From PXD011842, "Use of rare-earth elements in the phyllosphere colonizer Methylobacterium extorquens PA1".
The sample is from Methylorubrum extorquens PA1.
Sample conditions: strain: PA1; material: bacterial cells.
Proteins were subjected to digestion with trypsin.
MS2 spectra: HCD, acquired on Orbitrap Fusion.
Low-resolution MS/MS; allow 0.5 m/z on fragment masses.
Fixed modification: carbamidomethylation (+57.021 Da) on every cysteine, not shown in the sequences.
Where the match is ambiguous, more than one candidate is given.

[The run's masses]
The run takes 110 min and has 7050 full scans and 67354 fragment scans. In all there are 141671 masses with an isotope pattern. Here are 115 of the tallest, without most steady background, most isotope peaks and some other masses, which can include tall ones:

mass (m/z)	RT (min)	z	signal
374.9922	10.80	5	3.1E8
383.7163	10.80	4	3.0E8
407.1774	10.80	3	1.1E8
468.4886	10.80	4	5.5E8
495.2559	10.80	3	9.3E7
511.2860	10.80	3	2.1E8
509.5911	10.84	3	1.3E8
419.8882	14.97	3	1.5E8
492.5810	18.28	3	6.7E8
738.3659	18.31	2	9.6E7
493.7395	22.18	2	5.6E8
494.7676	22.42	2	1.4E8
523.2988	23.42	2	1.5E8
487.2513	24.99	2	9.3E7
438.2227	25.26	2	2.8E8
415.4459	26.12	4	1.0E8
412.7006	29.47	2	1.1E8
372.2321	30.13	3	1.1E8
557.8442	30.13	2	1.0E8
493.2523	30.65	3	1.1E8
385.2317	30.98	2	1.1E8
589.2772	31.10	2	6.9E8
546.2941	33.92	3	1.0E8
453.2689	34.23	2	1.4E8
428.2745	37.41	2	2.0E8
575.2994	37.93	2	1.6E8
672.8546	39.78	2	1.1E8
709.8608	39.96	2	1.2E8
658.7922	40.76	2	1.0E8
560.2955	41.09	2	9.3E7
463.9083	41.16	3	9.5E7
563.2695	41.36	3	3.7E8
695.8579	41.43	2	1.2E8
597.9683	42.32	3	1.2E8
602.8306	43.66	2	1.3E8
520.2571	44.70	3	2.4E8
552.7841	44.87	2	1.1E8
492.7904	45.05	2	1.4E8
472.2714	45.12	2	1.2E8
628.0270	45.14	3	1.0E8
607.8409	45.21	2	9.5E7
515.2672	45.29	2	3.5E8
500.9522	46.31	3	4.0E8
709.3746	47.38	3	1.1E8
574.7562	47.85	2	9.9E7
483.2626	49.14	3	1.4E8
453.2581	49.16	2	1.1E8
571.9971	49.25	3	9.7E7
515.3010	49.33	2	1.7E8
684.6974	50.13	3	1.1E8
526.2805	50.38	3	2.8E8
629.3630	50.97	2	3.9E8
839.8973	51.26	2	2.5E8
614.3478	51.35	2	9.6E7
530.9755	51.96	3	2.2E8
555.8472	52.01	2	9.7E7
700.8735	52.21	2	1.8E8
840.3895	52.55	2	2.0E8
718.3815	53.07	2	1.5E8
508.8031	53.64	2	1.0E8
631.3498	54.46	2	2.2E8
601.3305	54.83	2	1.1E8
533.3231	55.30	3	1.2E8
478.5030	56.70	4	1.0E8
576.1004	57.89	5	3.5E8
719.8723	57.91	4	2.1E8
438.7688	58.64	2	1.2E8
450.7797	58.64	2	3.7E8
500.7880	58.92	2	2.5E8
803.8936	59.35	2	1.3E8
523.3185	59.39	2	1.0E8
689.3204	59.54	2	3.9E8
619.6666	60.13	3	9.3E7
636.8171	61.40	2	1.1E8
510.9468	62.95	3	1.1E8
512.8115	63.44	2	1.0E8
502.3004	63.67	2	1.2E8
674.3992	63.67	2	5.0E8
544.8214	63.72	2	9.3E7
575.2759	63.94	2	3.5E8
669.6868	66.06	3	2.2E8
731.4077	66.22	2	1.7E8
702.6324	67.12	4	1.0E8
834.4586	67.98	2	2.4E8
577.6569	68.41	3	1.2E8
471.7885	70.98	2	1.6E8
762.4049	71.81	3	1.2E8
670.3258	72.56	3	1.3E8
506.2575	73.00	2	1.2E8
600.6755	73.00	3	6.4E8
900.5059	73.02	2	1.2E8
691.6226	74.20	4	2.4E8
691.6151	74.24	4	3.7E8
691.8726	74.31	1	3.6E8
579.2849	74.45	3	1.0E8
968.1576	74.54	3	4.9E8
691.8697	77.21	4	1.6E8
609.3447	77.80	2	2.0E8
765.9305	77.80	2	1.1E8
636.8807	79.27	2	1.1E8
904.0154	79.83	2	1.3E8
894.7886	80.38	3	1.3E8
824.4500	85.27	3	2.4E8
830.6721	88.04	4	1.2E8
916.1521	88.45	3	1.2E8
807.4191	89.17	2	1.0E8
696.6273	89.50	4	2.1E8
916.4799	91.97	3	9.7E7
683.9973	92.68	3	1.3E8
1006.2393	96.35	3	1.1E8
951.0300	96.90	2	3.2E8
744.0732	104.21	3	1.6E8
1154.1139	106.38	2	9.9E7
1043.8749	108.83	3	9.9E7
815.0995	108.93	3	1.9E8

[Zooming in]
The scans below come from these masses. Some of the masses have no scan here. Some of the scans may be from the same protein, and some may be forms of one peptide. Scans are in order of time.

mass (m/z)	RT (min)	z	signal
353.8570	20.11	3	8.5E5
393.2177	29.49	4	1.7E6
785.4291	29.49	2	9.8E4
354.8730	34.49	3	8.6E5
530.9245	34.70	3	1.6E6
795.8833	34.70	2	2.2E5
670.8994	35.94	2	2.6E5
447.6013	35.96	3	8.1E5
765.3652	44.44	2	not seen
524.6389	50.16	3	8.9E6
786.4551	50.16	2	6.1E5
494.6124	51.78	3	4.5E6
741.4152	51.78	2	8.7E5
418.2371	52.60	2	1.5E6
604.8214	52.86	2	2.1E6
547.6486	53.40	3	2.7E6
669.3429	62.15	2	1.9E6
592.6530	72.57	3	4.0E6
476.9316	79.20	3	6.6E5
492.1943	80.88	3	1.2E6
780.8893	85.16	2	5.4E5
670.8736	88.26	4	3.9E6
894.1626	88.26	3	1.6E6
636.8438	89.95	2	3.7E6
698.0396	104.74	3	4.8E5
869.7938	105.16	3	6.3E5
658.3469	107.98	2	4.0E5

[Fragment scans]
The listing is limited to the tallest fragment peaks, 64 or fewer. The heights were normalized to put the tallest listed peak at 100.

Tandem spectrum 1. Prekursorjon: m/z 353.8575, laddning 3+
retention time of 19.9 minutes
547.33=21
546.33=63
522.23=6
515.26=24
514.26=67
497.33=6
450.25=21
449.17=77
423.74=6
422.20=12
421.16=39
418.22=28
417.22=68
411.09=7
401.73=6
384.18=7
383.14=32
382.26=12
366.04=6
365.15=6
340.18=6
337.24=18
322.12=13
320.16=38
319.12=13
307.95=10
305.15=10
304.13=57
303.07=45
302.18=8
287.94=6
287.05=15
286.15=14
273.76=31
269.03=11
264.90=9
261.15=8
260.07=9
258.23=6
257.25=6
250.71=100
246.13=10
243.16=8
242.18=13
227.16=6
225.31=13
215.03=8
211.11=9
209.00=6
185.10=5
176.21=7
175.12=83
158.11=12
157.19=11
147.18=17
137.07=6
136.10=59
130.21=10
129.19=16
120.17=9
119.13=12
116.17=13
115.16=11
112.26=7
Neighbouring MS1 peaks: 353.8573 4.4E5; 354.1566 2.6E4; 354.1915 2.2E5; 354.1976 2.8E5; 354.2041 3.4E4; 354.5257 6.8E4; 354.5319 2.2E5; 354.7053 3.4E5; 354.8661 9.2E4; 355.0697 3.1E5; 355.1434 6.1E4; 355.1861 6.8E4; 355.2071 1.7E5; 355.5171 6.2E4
Call: YREPPLER
Confidence in the match: high
Alternatives: none close
Protein: Glutamine--fructose-6-phosphate aminotransferase [isomerizing] (glmS, B7KP50, Methylorubrum extorquens)
Annotation: 175.12 y1, 304.13 y2, 417.22 y3, 514.26 y4, 320.16 b2, 449.17 b3, 225.31 b3^2, 546.33 b4, 273.76 b4^2, 322.12 b5^2, 158.11 y1-NH3, 286.15 y2-H2O, 302.18 b2-H2O, 421.16 a3, 136.10 Y immonium, 450.25 b3 13C, 515.26 y4 13C, 547.33 b4 13C

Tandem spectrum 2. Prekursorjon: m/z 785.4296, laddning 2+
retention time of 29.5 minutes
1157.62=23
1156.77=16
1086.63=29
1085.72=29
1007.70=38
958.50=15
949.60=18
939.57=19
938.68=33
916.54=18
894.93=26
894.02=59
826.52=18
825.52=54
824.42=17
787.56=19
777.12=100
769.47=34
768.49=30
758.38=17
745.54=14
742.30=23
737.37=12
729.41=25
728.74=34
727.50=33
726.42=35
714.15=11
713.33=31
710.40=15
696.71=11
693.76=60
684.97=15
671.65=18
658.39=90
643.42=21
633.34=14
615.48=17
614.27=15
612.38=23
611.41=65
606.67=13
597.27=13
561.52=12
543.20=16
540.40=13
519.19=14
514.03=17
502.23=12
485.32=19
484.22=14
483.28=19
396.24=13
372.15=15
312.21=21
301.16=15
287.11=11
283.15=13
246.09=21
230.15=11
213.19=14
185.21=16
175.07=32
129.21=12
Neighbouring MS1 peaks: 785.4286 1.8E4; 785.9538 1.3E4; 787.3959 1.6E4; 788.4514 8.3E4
Call: IATQAFLVDKGNHR
Confidence in the match: high
Alternatives: none close
Protein: Glutamine--fructose-6-phosphate aminotransferase [isomerizing] (glmS, B7KP50, Methylorubrum extorquens)
Annotation: 175.07 y1, 312.21 y2, 483.28 y4, 611.41 y5, 726.42 y6, 825.52 y7, 938.68 y8, 1085.72 y9, 1156.77 y10, 693.76 y12^2, 185.21 b2, 485.32 b5, 745.54 b7, 396.24 b4-H2O, 615.48 b6-NH3, 612.38 y5 13C, 939.57 y8 13C

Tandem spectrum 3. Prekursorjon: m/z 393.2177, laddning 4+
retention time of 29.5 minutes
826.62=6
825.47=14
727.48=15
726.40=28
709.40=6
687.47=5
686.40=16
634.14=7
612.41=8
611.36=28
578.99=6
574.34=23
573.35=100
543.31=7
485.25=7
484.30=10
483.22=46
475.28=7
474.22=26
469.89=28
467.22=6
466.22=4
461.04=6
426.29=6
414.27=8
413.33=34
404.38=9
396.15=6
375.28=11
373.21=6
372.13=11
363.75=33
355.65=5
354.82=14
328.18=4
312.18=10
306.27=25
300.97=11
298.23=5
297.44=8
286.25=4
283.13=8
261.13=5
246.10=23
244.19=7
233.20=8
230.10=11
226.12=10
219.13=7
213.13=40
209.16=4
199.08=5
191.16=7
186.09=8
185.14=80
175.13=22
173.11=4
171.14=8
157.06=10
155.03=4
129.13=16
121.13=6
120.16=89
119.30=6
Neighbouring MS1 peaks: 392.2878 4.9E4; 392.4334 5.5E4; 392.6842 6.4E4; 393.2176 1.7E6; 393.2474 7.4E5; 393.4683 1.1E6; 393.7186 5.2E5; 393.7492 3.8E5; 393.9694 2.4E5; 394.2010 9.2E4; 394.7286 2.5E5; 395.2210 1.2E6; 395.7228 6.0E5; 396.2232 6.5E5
The same neutral mass as scan 2, in a different charge state and at about the same time. The peaks in common include that scan's b2, y1, y2, y4, y5, y6 and y7.
Call: IATQAFLVDKGNHR
Confidence in the match: high
Alternatives: none close
Protein: Glutamine--fructose-6-phosphate aminotransferase [isomerizing] (glmS, B7KP50, Methylorubrum extorquens)
Annotation: 175.13 y1, 312.18 y2, 426.29 y3, 483.22 y4, 611.36 y5, 306.27 y5^2, 726.40 y6, 363.75 y6^2, 825.47 y7, 413.33 y7^2, 469.89 y8^2, 543.31 y9^2, 578.99 y10^2, 185.14 b2, 286.25 b3, 709.40 y6-NH3, 404.38 y7-H2O^2, 120.16 F immonium, 484.30 y4 13C, 612.41 y5 13C, 727.48 y6 13C, 826.62 y7 13C

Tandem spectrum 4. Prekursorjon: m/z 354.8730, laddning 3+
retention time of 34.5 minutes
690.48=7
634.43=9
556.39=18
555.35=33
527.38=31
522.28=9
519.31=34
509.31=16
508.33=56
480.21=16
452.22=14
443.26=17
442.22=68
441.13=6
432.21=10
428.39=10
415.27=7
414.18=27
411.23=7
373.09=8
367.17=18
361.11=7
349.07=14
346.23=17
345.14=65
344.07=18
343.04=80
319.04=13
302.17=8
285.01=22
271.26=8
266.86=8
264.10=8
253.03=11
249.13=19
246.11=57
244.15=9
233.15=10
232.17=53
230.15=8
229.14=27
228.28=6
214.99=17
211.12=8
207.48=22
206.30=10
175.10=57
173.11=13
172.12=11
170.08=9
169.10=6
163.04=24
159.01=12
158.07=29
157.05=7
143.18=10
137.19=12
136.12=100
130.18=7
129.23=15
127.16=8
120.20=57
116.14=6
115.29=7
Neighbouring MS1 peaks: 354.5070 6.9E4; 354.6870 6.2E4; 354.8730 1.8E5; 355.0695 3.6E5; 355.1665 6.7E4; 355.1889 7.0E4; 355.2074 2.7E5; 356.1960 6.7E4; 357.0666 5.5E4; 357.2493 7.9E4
Call: ARDVLYLGR
Confidence in the match: high
Alternatives: none close
Protein: Glutamine--fructose-6-phosphate aminotransferase [isomerizing] (glmS, B7KP50, Methylorubrum extorquens)
Annotation: 175.10 y1, 232.17 y2, 345.14 y3, 173.11 y3^2, 508.33 y4, 228.28 b2, 343.04 b3, 172.12 b3^2, 442.22 b4, 555.35 b5, 157.05 y1-H2O, 158.07 y1-NH3, 302.17 y5-H2O^2, 211.12 b2-NH3, 349.07 prec-H2O^3, 136.12 Y immonium, 443.26 b4 13C, 509.31 y4 13C

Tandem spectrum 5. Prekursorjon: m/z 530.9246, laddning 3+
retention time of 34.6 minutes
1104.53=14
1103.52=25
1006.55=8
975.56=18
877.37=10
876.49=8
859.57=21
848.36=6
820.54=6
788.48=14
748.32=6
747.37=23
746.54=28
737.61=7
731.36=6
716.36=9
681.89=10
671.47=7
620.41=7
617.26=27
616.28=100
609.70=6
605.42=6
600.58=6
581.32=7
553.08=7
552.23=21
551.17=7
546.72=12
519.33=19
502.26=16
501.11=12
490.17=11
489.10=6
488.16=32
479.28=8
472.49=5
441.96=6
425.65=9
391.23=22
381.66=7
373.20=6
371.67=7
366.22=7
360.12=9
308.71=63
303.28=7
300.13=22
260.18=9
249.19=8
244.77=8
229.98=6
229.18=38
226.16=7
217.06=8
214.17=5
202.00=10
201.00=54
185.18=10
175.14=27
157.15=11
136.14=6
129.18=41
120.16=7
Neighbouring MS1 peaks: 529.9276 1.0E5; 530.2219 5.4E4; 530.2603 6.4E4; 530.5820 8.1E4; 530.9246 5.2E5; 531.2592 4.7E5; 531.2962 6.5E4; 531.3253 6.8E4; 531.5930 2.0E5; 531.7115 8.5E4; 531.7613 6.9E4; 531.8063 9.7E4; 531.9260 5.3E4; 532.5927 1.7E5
Call: VEMKPFAGDPQSER
Confidence in the match: high
Alternatives: none close
Protein: Uncharacterized protein (KEC54_10290, A0AAX3WKG7, Methylorubrum extorquens)
Annotation: 175.14 y1, 391.23 y3, 519.33 y4, 260.18 y4^2, 308.71 y5^2, 731.36 y6, 366.22 y6^2, 788.48 y7, 859.57 y8, 1006.55 y9, 1103.52 y10, 552.23 y10^2, 681.89 y12^2, 746.54 y13^2, 229.18 b2, 360.12 b3, 244.77 b4^2, 975.56 b9, 157.15 y1-H2O, 373.20 y3-H2O, 502.26 y4-NH3, 479.28 b9-H2O^2, 488.16 b9^2 or b4, 616.28 y5 or y11^2, 120.16 F immonium, 1104.53 y10 13C

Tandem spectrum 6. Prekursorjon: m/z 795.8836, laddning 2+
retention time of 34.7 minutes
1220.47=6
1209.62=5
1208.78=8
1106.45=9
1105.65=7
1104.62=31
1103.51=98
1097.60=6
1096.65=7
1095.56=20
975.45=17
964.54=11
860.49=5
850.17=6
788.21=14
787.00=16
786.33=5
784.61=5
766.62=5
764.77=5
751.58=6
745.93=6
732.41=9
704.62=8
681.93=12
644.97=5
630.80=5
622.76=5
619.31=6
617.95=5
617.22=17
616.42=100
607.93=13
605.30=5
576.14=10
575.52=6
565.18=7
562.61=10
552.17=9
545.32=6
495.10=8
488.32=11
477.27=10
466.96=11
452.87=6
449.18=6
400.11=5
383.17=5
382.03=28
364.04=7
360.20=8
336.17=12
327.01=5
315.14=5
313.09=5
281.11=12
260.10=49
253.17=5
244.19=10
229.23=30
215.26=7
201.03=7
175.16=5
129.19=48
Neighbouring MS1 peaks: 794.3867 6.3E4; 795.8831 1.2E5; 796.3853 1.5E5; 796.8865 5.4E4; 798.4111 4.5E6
The same neutral mass as scan 5, at another charge and at about the same time. The peaks in common include that scan's b2, b3, b9, y1, y10, y10^2 and y12^2.
Call: VEMKPFAGDPQSER
Confidence in the match: high
Alternatives: none close
Protein: Uncharacterized protein (KEC54_10290, A0AAX3WKG7, Methylorubrum extorquens)
Annotation: 175.16 y1, 616.42 y5, 1103.51 y10, 552.17 y10^2, 681.93 y12^2, 229.23 b2, 360.20 b3, 488.32 b4, 732.41 b6, 860.49 b8, 975.45 b9, 786.33 b7-NH3, 787.00 prec-H2O^2, 617.22 y5 13C, 1104.62 y10 13C

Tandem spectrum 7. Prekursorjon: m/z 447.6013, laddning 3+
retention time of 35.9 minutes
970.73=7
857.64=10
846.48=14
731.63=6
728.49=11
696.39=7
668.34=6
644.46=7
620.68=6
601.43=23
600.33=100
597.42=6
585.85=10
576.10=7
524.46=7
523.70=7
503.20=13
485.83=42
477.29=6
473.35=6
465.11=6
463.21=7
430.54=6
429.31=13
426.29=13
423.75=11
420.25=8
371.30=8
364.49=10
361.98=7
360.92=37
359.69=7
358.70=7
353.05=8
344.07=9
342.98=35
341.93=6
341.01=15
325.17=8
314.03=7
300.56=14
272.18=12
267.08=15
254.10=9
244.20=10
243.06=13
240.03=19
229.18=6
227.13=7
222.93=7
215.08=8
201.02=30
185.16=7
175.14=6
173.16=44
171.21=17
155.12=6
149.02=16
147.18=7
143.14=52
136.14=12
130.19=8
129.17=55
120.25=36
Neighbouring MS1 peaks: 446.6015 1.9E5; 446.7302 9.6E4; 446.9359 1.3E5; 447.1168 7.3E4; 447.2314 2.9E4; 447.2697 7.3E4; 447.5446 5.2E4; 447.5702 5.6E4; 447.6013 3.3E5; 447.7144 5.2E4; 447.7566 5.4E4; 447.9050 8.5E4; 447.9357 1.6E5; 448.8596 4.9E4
Call: AVTVLEKPGLASR
Confidence in the match: high
Alternatives: none close
Protein: Uncharacterized protein (TK0001_1431, A0A2N9AL79, Methylorubrum extorquens)
Annotation: 175.14 y1, 503.20 y5, 600.33 y6, 300.56 y6^2, 728.49 y7, 857.64 y8, 970.73 y9, 485.83 y9^2, 585.85 y11^2, 171.21 b2, 272.18 b3, 254.10 b3-H2O, 143.14 a2, 371.30 b4 or b7^2, 429.31 y8^2 or y4-NH3, 601.43 y6 13C

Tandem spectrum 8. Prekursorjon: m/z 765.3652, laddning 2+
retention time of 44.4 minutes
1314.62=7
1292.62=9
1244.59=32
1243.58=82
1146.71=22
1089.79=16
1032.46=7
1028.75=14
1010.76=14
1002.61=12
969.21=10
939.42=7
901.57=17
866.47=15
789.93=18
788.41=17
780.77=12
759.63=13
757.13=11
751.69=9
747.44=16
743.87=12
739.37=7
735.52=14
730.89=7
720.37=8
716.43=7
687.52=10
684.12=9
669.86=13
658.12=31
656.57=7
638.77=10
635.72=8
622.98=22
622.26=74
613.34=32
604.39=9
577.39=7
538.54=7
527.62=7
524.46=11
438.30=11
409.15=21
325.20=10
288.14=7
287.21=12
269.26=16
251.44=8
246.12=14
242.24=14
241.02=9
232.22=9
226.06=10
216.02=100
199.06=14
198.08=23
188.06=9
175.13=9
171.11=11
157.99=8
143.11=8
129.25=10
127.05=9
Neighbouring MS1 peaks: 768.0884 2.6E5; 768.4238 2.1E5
Call: NTAPGSTLTYDYAR
Confidence in the match: high
Alternatives: none close
Protein: Uncharacterized protein (KEC54_10290, A0AAX3WKG7, Methylorubrum extorquens)
Annotation: 175.13 y1, 246.12 y2, 409.15 y3, 524.46 y4, 687.52 y5, 788.41 y6, 901.57 y7, 1002.61 y8, 1089.79 y9, 1146.71 y10, 1243.58 y11, 622.26 y11^2, 1314.62 y12, 658.12 y12^2, 216.02 b2, 287.21 b3, 157.99 y1-NH3, 613.34 y11-H2O^2, 198.08 b2-H2O, 269.26 b3-H2O, 188.06 a2, 1244.59 y11 13C

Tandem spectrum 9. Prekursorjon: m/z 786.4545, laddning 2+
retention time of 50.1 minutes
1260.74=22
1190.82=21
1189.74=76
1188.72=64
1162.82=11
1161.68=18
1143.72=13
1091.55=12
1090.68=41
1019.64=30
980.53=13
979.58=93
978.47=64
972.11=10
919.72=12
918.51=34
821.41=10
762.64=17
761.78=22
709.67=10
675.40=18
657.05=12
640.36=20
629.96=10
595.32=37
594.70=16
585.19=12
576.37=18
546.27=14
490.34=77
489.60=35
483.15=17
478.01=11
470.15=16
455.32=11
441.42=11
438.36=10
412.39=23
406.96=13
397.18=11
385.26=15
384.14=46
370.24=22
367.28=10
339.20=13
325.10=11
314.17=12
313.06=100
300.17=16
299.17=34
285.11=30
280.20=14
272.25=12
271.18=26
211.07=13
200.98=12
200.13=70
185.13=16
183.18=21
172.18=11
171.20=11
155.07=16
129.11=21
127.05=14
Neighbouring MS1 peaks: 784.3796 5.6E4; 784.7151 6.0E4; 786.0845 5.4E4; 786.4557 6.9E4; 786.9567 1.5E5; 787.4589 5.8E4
Call: LAQAPLPGAIGIGHTR
Confidence in the match: high
Alternatives: none close
Protein: Glutamine--fructose-6-phosphate aminotransferase [isomerizing] (glmS, B7KP50, Methylorubrum extorquens)
Annotation: 470.15 y4, 640.36 y6, 441.42 y9^2, 978.47 y10, 489.60 y10^2, 546.27 y11^2, 1188.72 y12, 595.32 y12^2, 185.13 b2, 313.06 b3, 384.14 b4, 367.28 b4-NH3, 576.37 b6-H2O, 285.11 a3, 385.26 b4 13C

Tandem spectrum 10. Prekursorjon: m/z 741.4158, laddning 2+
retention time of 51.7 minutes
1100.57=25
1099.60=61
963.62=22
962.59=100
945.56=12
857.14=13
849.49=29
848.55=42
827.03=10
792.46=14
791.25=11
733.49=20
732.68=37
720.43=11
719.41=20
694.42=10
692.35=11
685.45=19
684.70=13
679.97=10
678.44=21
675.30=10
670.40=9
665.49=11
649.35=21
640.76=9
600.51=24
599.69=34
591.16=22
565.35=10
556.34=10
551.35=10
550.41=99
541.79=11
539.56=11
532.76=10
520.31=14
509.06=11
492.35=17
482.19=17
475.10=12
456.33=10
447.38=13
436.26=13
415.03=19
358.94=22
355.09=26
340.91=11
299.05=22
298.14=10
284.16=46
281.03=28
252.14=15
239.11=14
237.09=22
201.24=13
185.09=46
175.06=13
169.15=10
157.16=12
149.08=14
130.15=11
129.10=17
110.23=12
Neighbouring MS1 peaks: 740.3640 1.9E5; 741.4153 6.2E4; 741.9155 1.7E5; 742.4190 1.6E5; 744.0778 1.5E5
Call: LAVVHNGIIENFR
Confidence in the match: high
Alternatives: none close
Protein: Glutamine--fructose-6-phosphate aminotransferase [isomerizing] (glmS, B7KP50, Methylorubrum extorquens)
Annotation: 175.06 y1, 436.26 y3, 565.35 y4, 678.44 y5, 848.55 y7, 962.59 y8, 1099.60 y9, 550.41 y9^2, 599.69 y10^2, 185.09 b2, 284.16 b3, 520.31 b5, 945.56 y8-NH3, 492.35 a5, 157.16 a2 or y1-H2O, 732.68 prec-H2O^2, 110.23 H immonium, 849.49 y7 13C, 963.62 y8 13C, 1100.57 y9 13C

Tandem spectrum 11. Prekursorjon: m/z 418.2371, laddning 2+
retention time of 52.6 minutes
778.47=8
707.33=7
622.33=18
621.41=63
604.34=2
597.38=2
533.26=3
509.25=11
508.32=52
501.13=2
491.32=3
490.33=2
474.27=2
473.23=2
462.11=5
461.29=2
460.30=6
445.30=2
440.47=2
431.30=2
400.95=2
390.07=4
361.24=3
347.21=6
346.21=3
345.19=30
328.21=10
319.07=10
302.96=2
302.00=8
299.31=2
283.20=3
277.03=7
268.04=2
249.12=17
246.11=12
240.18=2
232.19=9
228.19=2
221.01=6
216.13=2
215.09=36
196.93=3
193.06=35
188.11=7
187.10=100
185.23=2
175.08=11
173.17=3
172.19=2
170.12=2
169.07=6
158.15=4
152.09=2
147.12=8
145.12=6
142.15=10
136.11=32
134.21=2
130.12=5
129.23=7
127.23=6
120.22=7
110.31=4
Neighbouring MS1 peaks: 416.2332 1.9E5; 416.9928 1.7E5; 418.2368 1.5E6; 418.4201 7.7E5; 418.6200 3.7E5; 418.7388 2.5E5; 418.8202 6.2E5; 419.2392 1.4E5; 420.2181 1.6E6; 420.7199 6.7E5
Compared with scan 4, this peptide measures about 227.14 Da lighter. The peaks in common include scan 4's y1, y2, y3 and y4. Moved by the same mass: that scan's b4 to 215.09 (b2 here), b5 to 328.21 (b3 here).
Call: DVLYLGR
Confidence in the match: high
Alternatives: none close
Protein: Glutamine--fructose-6-phosphate aminotransferase [isomerizing] (glmS, B7KP50, Methylorubrum extorquens)
Annotation: 175.08 y1, 232.19 y2, 345.19 y3, 508.32 y4, 621.41 y5, 215.09 b2, 328.21 b3, 158.15 y1-NH3, 490.33 y4-H2O, 473.23 b4-H2O, 187.10 a2, 136.11 Y immonium, 509.25 y4 13C, 622.33 y5 13C

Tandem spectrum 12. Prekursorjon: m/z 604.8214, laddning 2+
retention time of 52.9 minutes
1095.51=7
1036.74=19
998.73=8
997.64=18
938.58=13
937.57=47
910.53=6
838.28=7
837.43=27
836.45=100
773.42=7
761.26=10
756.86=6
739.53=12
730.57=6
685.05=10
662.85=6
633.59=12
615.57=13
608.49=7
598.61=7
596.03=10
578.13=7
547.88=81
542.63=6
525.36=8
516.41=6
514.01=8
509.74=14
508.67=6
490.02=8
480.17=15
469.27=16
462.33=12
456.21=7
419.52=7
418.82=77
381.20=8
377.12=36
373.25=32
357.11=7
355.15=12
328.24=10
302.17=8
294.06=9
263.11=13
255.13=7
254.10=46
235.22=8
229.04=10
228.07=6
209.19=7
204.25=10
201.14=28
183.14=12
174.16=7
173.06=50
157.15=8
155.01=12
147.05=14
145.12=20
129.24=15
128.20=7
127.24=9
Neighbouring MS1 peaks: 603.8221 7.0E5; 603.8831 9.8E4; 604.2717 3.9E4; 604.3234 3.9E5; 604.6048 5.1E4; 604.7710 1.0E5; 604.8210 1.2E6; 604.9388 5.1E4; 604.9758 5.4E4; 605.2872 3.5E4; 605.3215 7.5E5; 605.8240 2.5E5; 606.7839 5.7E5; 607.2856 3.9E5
Call: ATVTPMQVSFK
Confidence in the match: high
Alternatives: none close
Protein: Uncharacterized protein (KEC54_10290, A0AAX3WKG7, Methylorubrum extorquens)
Annotation: 147.05 y1, 294.06 y2, 381.20 y3, 480.17 y4, 608.49 y5, 739.53 y6, 836.45 y7, 418.82 y7^2, 937.57 y8, 469.27 y8^2, 1036.74 y9, 173.06 b2, 373.25 b4, 129.24 y1-H2O, 462.33 y4-H2O, 155.01 b2-H2O, 254.10 b3-H2O, 355.15 b4-H2O, 145.12 a2, 596.03 prec-H2O^2, 837.43 y7 13C, 938.58 y8 13C

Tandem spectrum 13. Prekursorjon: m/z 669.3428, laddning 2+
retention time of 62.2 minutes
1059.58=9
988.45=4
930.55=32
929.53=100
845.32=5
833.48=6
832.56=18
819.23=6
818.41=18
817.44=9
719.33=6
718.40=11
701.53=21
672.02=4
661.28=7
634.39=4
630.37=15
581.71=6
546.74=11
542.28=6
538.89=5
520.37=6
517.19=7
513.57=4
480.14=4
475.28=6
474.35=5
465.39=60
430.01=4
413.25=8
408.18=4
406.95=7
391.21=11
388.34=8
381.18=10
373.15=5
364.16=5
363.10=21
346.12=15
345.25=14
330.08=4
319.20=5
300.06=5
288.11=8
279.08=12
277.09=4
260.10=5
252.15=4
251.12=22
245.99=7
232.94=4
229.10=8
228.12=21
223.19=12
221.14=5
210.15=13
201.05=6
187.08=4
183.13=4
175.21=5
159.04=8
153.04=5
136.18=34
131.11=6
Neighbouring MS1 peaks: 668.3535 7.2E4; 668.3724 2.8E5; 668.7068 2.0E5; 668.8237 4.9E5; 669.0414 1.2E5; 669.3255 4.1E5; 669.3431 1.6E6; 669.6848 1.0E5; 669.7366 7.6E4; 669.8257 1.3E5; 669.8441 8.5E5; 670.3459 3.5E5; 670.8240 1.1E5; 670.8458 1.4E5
Call: GTSYPMALEGALK
Confidence in the match: high
Alternatives: none close
Protein: Glutamine--fructose-6-phosphate aminotransferase [isomerizing] (glmS, B7KP50, Methylorubrum extorquens)
Annotation: 260.10 y2, 388.34 y4, 517.19 y5, 630.37 y6, 701.53 y7, 832.56 y8, 929.53 y9, 465.39 y9^2, 546.74 y10^2, 159.04 b2, 245.99 b3, 228.12 b3-H2O, 391.21 b4-H2O, 131.11 a2, 381.18 a4, 136.18 Y immonium, 833.48 y8 13C, 930.55 y9 13C

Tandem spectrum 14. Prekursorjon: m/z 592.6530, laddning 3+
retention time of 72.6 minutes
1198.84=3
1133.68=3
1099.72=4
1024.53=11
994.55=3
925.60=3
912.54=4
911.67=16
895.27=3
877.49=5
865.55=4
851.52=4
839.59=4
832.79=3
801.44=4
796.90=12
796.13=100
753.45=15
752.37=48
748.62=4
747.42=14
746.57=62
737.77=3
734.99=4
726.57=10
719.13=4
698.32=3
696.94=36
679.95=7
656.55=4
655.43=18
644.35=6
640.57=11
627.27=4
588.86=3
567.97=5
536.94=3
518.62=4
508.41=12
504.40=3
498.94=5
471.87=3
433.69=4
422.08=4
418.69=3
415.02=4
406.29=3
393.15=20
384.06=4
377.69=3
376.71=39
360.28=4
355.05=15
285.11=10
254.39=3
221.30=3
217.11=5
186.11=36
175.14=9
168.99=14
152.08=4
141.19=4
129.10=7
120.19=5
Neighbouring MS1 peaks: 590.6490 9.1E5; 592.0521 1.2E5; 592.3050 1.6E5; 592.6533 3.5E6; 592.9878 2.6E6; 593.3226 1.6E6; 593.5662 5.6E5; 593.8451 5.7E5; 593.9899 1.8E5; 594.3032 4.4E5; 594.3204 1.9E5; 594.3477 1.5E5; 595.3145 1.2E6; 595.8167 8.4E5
Call: GQVVLREELPFDFAR
Confidence in the match: high
Alternatives: none close
Protein: Glutamine--fructose-6-phosphate aminotransferase [isomerizing] (glmS, B7KP50, Methylorubrum extorquens)
Annotation: 175.14 y1, 393.15 y3, 508.41 y4, 655.43 y5, 752.37 y6, 376.71 y6^2, 865.55 y7, 994.55 y8, 640.57 y10^2, 696.94 y11^2, 746.57 y12^2, 796.13 y13^2, 186.11 b2, 285.11 b3, 911.67 b8, 1024.53 b9, 801.44 b14^2, 168.99 b2-NH3, 120.19 F immonium, 656.55 y5 13C, 753.45 y6 13C, 912.54 b8 13C

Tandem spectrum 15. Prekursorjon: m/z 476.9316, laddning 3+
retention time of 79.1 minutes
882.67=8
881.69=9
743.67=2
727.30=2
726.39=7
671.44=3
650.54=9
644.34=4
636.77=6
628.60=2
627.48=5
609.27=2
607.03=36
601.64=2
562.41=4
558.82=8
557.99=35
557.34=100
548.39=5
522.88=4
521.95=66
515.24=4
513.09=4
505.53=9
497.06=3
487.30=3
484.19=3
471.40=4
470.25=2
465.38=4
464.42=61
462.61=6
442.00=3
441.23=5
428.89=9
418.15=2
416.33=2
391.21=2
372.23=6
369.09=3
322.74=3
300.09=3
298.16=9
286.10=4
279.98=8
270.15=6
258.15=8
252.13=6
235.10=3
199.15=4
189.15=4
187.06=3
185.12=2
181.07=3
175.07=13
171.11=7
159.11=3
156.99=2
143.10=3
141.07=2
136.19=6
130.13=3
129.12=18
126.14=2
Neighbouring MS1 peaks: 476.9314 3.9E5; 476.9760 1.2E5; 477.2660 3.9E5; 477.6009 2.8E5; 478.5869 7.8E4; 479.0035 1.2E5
Call: ESVADALVEALRR
Confidence in the match: high
Alternatives: none close
Protein: Glutamine--fructose-6-phosphate aminotransferase [isomerizing] (glmS, B7KP50, Methylorubrum extorquens)
Annotation: 175.07 y1, 515.24 y4, 258.15 y4^2, 644.34 y5, 428.89 y7^2, 464.42 y8^2, 521.95 y9^2, 557.34 y10^2, 607.03 y11^2, 650.54 y12^2, 298.16 b3-H2O, 189.15 a2

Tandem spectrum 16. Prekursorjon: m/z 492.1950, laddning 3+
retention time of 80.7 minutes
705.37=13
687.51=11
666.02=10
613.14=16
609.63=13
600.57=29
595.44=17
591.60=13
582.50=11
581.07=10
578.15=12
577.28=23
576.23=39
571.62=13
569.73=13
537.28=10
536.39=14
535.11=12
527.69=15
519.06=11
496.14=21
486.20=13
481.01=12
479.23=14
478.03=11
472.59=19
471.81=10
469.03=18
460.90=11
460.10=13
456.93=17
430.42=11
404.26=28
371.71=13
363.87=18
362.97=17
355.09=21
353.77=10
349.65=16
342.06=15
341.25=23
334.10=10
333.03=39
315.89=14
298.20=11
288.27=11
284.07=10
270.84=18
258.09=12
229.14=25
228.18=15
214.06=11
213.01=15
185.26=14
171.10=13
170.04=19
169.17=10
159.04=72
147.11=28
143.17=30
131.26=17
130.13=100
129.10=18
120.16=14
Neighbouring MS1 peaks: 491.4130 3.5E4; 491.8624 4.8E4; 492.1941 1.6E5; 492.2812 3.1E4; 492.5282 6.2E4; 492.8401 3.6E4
Call: unassigned

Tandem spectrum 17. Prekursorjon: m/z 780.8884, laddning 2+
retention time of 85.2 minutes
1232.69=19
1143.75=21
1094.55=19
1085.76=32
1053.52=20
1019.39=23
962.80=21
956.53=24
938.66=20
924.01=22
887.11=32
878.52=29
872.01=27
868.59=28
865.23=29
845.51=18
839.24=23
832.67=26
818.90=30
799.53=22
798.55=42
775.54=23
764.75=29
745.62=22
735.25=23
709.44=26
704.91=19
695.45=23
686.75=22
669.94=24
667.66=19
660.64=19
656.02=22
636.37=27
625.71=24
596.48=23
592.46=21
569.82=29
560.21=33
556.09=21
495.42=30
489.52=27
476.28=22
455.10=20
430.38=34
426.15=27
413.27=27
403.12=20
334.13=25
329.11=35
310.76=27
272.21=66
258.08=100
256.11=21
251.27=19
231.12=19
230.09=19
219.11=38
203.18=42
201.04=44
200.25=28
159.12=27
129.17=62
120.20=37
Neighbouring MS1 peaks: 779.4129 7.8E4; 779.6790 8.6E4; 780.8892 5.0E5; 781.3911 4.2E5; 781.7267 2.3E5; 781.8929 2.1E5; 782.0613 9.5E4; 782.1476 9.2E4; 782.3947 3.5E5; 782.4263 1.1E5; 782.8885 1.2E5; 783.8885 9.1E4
Call: GAEAFEGTPFHLTLA
Confidence in the match: high
Alternatives: none close
Protein: Protein tyrosine phosphatase (TK0001_1126, A0A2N9AK66, Methylorubrum extorquens)
Annotation: 203.18 y2, 798.55 y7, 956.53 y9, 1085.76 y10, 1232.69 y11, 129.17 b2, 258.08 b3, 329.11 b4, 476.28 b5, 938.66 y9-H2O, 230.09 a3, 120.20 F immonium, 799.53 y7 13C

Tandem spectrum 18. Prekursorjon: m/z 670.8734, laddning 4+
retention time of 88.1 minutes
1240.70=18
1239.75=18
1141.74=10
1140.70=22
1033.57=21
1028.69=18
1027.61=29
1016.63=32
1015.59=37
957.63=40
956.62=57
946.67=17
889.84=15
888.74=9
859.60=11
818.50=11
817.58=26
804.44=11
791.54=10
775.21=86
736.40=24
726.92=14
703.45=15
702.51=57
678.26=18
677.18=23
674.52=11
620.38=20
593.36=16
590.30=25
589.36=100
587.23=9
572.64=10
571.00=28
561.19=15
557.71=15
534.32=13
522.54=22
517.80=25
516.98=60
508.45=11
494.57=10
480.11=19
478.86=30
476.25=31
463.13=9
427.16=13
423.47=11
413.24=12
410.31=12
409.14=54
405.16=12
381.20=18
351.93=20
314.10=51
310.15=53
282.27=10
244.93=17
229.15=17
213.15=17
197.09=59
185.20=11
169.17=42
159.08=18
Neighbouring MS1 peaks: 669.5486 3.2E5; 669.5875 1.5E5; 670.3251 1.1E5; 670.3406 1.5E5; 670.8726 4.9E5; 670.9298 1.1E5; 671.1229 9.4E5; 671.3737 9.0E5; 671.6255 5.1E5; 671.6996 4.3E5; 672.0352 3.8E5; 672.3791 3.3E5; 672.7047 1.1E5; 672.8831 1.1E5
Call: HGPIALIDESVPVIVIAPHDAIFEK
Confidence in the match: high
Alternatives: none close
Protein: Glutamine--fructose-6-phosphate aminotransferase [isomerizing] (glmS, B7KP50, Methylorubrum extorquens)
Annotation: 859.60 y7, 956.62 y8, 478.86 y8^2, 1027.61 y9, 1140.70 y10, 571.00 y10^2, 1239.75 y11, 620.38 y11^2, 677.18 y12^2, 775.21 y14^2, 476.25 b5, 589.36 b6, 702.51 b7, 351.93 b7^2, 817.58 b8, 946.67 b9, 1033.57 b10, 1015.59 b10-H2O, 674.52 a7, 590.30 b6 13C, 703.45 b7 13C, 818.50 b8 13C, 957.63 y8 13C, 1028.69 y9 13C, 1141.74 y10 13C, 1240.70 y11 13C

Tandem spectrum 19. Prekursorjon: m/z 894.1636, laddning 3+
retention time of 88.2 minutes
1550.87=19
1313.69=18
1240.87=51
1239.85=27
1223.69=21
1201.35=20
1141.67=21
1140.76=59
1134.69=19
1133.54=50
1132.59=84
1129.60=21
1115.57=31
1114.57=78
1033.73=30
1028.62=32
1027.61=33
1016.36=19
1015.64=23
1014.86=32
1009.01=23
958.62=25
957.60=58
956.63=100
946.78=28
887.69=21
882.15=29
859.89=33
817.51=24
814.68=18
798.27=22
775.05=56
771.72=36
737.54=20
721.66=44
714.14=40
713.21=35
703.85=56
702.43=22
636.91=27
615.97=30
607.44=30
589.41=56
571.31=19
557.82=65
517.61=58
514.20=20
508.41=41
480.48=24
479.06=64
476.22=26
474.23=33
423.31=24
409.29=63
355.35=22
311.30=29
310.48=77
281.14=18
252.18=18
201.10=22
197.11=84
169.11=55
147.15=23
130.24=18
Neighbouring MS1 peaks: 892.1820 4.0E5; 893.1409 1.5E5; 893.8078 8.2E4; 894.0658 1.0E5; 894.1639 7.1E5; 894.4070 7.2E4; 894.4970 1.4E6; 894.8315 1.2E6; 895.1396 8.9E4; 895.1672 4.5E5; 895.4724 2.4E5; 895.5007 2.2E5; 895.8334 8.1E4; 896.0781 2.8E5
The same neutral mass as scan 18, at another charge and at about the same time. Shared peaks include that scan's b8, b9, b10, y8, y9, y10, y11 and y14^2.
Call: HGPIALIDESVPVIVIAPHDAIFEK
Confidence in the match: high
Alternatives: none close
Protein: Glutamine--fructose-6-phosphate aminotransferase [isomerizing] (glmS, B7KP50, Methylorubrum extorquens)
Annotation: 147.15 y1, 423.31 y3, 607.44 y5, 956.63 y8, 1027.61 y9, 1140.76 y10, 1239.85 y11, 775.05 y14^2, 476.22 b5, 589.41 b6, 702.43 b7, 817.51 b8, 409.29 b8^2, 946.78 b9, 474.23 b9^2, 1033.73 b10, 517.61 b10^2, 1132.59 b11, 721.66 b14^2, 130.24 y1-NH3, 1129.60 b22^2 or y21-H2O^2, 957.60 y8 13C, 1133.54 b11 13C, 1141.67 y10 13C

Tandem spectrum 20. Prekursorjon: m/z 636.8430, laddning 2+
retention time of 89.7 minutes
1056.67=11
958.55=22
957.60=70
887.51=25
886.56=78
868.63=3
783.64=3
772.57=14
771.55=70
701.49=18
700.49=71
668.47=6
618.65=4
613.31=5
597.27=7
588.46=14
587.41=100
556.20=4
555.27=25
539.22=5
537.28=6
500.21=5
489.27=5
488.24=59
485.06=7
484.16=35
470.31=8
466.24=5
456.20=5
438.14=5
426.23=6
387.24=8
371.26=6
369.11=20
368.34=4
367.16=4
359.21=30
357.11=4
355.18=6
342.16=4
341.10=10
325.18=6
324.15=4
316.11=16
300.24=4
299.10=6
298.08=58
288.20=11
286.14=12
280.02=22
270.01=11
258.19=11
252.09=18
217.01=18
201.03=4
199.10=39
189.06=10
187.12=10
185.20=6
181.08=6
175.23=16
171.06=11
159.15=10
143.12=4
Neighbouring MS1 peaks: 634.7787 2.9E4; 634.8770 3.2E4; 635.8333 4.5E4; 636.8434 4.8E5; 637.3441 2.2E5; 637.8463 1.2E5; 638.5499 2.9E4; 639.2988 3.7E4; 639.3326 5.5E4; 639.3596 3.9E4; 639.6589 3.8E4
Call: ESVADALVEALR
Confidence in the match: high
Alternatives: none close
Protein: Glutamine--fructose-6-phosphate aminotransferase [isomerizing] (glmS, B7KP50, Methylorubrum extorquens)
Annotation: 175.23 y1, 488.24 y4, 587.41 y5, 700.49 y6, 771.55 y7, 886.56 y8, 957.60 y9, 1056.67 y10, 217.01 b2, 316.11 b3, 387.24 b4, 868.63 y8-H2O, 199.10 b2-H2O, 369.11 b4-H2O, 484.16 b5-H2O, 555.27 b6-H2O, 668.47 b7-H2O, 189.06 a2, 288.20 a3 or y2, 359.21 y3 or a4, 485.06 b5-H2O 13C, 489.27 y4 13C, 556.20 b6-H2O 13C, 588.46 y5 13C, 701.49 y6 13C, 772.57 y7 13C, 887.51 y8 13C, 958.55 y9 13C

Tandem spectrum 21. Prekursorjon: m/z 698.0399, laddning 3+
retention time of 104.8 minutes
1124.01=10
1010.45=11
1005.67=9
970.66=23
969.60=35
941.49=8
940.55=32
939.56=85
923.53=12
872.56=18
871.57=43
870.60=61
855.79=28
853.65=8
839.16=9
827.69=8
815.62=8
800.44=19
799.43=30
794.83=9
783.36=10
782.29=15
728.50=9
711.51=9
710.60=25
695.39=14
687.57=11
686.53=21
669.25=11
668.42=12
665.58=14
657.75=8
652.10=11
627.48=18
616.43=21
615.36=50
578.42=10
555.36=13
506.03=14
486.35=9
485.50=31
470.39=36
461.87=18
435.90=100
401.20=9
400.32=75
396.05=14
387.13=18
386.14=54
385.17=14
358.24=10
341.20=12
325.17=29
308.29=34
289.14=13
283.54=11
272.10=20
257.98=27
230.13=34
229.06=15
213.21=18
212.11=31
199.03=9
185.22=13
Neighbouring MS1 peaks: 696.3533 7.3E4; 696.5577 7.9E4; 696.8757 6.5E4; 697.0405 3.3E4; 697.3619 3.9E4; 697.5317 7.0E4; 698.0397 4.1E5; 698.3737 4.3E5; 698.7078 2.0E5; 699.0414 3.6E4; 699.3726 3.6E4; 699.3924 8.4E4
Call: unknown

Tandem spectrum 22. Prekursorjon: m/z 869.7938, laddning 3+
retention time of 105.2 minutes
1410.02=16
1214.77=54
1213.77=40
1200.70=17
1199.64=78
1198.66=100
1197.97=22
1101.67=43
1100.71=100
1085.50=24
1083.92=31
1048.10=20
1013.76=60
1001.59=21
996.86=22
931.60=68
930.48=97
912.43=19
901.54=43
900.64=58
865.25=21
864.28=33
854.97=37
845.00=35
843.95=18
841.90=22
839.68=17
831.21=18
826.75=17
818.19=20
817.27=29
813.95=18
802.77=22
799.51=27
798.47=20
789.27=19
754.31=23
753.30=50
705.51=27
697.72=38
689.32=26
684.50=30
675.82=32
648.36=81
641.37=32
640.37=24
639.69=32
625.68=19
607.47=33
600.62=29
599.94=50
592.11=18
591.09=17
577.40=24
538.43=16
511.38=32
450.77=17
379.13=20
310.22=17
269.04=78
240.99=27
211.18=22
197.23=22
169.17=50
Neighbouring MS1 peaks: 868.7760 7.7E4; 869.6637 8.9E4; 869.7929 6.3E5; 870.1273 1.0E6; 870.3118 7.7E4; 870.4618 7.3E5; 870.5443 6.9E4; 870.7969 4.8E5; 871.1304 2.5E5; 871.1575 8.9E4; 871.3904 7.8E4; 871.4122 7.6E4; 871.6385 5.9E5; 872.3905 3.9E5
Call: LPAGPFTDMPGNPVLSLFLENHLK
Confidence in the match: high
Alternatives: none close
Protein: Uncharacterized protein (KEC54_10290, A0AAX3WKG7, Methylorubrum extorquens)
Annotation: 511.38 y4, 640.37 y5, 900.64 y7, 450.77 y7^2, 1013.76 y8, 1100.71 y9, 1213.77 y10, 607.47 y10^2, 1410.02 y12, 705.51 y12^2, 839.68 y15^2, 675.82 y18^3, 211.18 b2, 684.50 b7, 799.51 b8, 930.48 b9, 1198.66 b12, 599.94 b12^2, 648.36 b13^2, 697.72 b14^2, 912.43 b9-H2O, 591.09 b12-H2O^2, 931.60 b9 13C, 1101.67 y9 13C, 1199.64 b12 13C

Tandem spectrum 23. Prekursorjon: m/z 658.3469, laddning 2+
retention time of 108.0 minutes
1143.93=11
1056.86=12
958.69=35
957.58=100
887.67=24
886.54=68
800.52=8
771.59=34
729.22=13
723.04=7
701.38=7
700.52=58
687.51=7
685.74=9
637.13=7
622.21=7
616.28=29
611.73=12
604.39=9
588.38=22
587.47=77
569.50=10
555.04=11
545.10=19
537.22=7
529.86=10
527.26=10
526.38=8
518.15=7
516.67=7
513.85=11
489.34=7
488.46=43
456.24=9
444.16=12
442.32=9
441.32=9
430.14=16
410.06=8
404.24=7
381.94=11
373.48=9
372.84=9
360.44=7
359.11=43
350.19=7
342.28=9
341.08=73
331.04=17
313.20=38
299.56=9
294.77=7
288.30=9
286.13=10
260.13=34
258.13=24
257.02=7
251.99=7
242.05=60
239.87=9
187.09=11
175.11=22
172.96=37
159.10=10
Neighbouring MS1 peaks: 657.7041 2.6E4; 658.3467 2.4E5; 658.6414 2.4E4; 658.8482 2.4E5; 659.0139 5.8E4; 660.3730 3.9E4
Compared with scan 20, the neutral mass is about 43.01 Da heavier. Recurring here: that scan's y1, y4, y5, y6, y7, y8, y9 and y10. Shifted by that mass: that scan's b2 to 260.13, b4 to 430.14.
Call: [+43.0058]-ESVADALVEALR
Confidence in the match: fairly high
Alternatives: none close
Protein: Glutamine--fructose-6-phosphate aminotransferase [isomerizing] (glmS, B7KP50, Methylorubrum extorquens)
Annotation: 175.11 y1, 288.30 y2, 488.46 y4, 587.47 y5, 700.52 y6, 771.59 y7, 886.54 y8, 957.58 y9, 1056.86 y10, 172.96 b1, 260.13 b2, 430.14 b4, 545.10 b5, 616.28 b6, 729.22 b7, 242.05 b2-H2O, 527.26 b5-H2O, 331.04 a3, 341.08 b3-H2O or y3-H2O, 359.11 b3 or y3, 489.34 y4 13C, 588.38 y5 13C, 887.67 y8 13C, 958.69 y9 13C

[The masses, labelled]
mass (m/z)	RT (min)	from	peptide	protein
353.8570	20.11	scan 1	YREPPLER	glmS
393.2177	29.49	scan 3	IATQAFLVDKGNHR	glmS
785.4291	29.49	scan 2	IATQAFLVDKGNHR	glmS
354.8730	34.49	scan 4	ARDVLYLGR	glmS
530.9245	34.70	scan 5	VEMKPFAGDPQSER	Uncharacterized protein (A0AAX3WKG7)
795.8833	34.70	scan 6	VEMKPFAGDPQSER	Uncharacterized protein (A0AAX3WKG7)
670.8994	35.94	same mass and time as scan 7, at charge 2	AVTVLEKPGLASR	Uncharacterized protein (A0A2N9AL79)
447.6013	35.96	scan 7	AVTVLEKPGLASR	Uncharacterized protein (A0A2N9AL79)
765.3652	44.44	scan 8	NTAPGSTLTYDYAR	Uncharacterized protein (A0AAX3WKG7)
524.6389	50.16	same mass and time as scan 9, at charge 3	LAQAPLPGAIGIGHTR	glmS
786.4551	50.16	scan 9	LAQAPLPGAIGIGHTR	glmS
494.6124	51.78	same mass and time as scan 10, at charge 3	LAVVHNGIIENFR	glmS
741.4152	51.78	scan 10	LAVVHNGIIENFR	glmS
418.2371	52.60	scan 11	DVLYLGR	glmS
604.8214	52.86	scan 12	ATVTPMQVSFK	Uncharacterized protein (A0AAX3WKG7)
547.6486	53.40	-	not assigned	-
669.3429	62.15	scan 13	GTSYPMALEGALK	glmS
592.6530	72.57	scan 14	GQVVLREELPFDFAR	glmS
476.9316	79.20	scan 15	ESVADALVEALRR	glmS
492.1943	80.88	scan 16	not assigned	-
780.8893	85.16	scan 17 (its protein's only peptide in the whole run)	GAEAFEGTPFHLTLA	Protein tyrosine phosphatase (A0A2N9AK66) (rests on one peptide)
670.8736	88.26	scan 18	HGPIALIDESVPVIVIAPHDAIFEK	glmS
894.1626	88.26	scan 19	HGPIALIDESVPVIVIAPHDAIFEK	glmS
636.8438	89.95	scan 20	ESVADALVEALR	glmS
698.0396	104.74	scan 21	not assigned	-
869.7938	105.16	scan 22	LPAGPFTDMPGNPVLSLFLENHLK	Uncharacterized protein (A0AAX3WKG7)
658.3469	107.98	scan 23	[+43.0058]-ESVADALVEALR	glmS

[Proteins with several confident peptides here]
- Scans 1, 2, 3, 4, 9, 10, 11, 13, 14, 15, 18, 19, 20 and 23: 11 peptides of Glutamine--fructose-6-phosphate aminotransferase [isomerizing] (glmS, B7KP50, Methylorubrum extorquens). These scans cover residues 11-23, 58-73, 93-105, 236-249, 276-290, 331-338, 463-484 and 503-527 of its 608 residues.
- Scans 5, 6, 8, 12 and 22: 4 peptides of Uncharacterized protein (KEC54_10290, A0AAX3WKG7, Methylorubrum extorquens). These scans cover residues 65-78, 121-144, 169-179 and 188-201 of its 249 residues.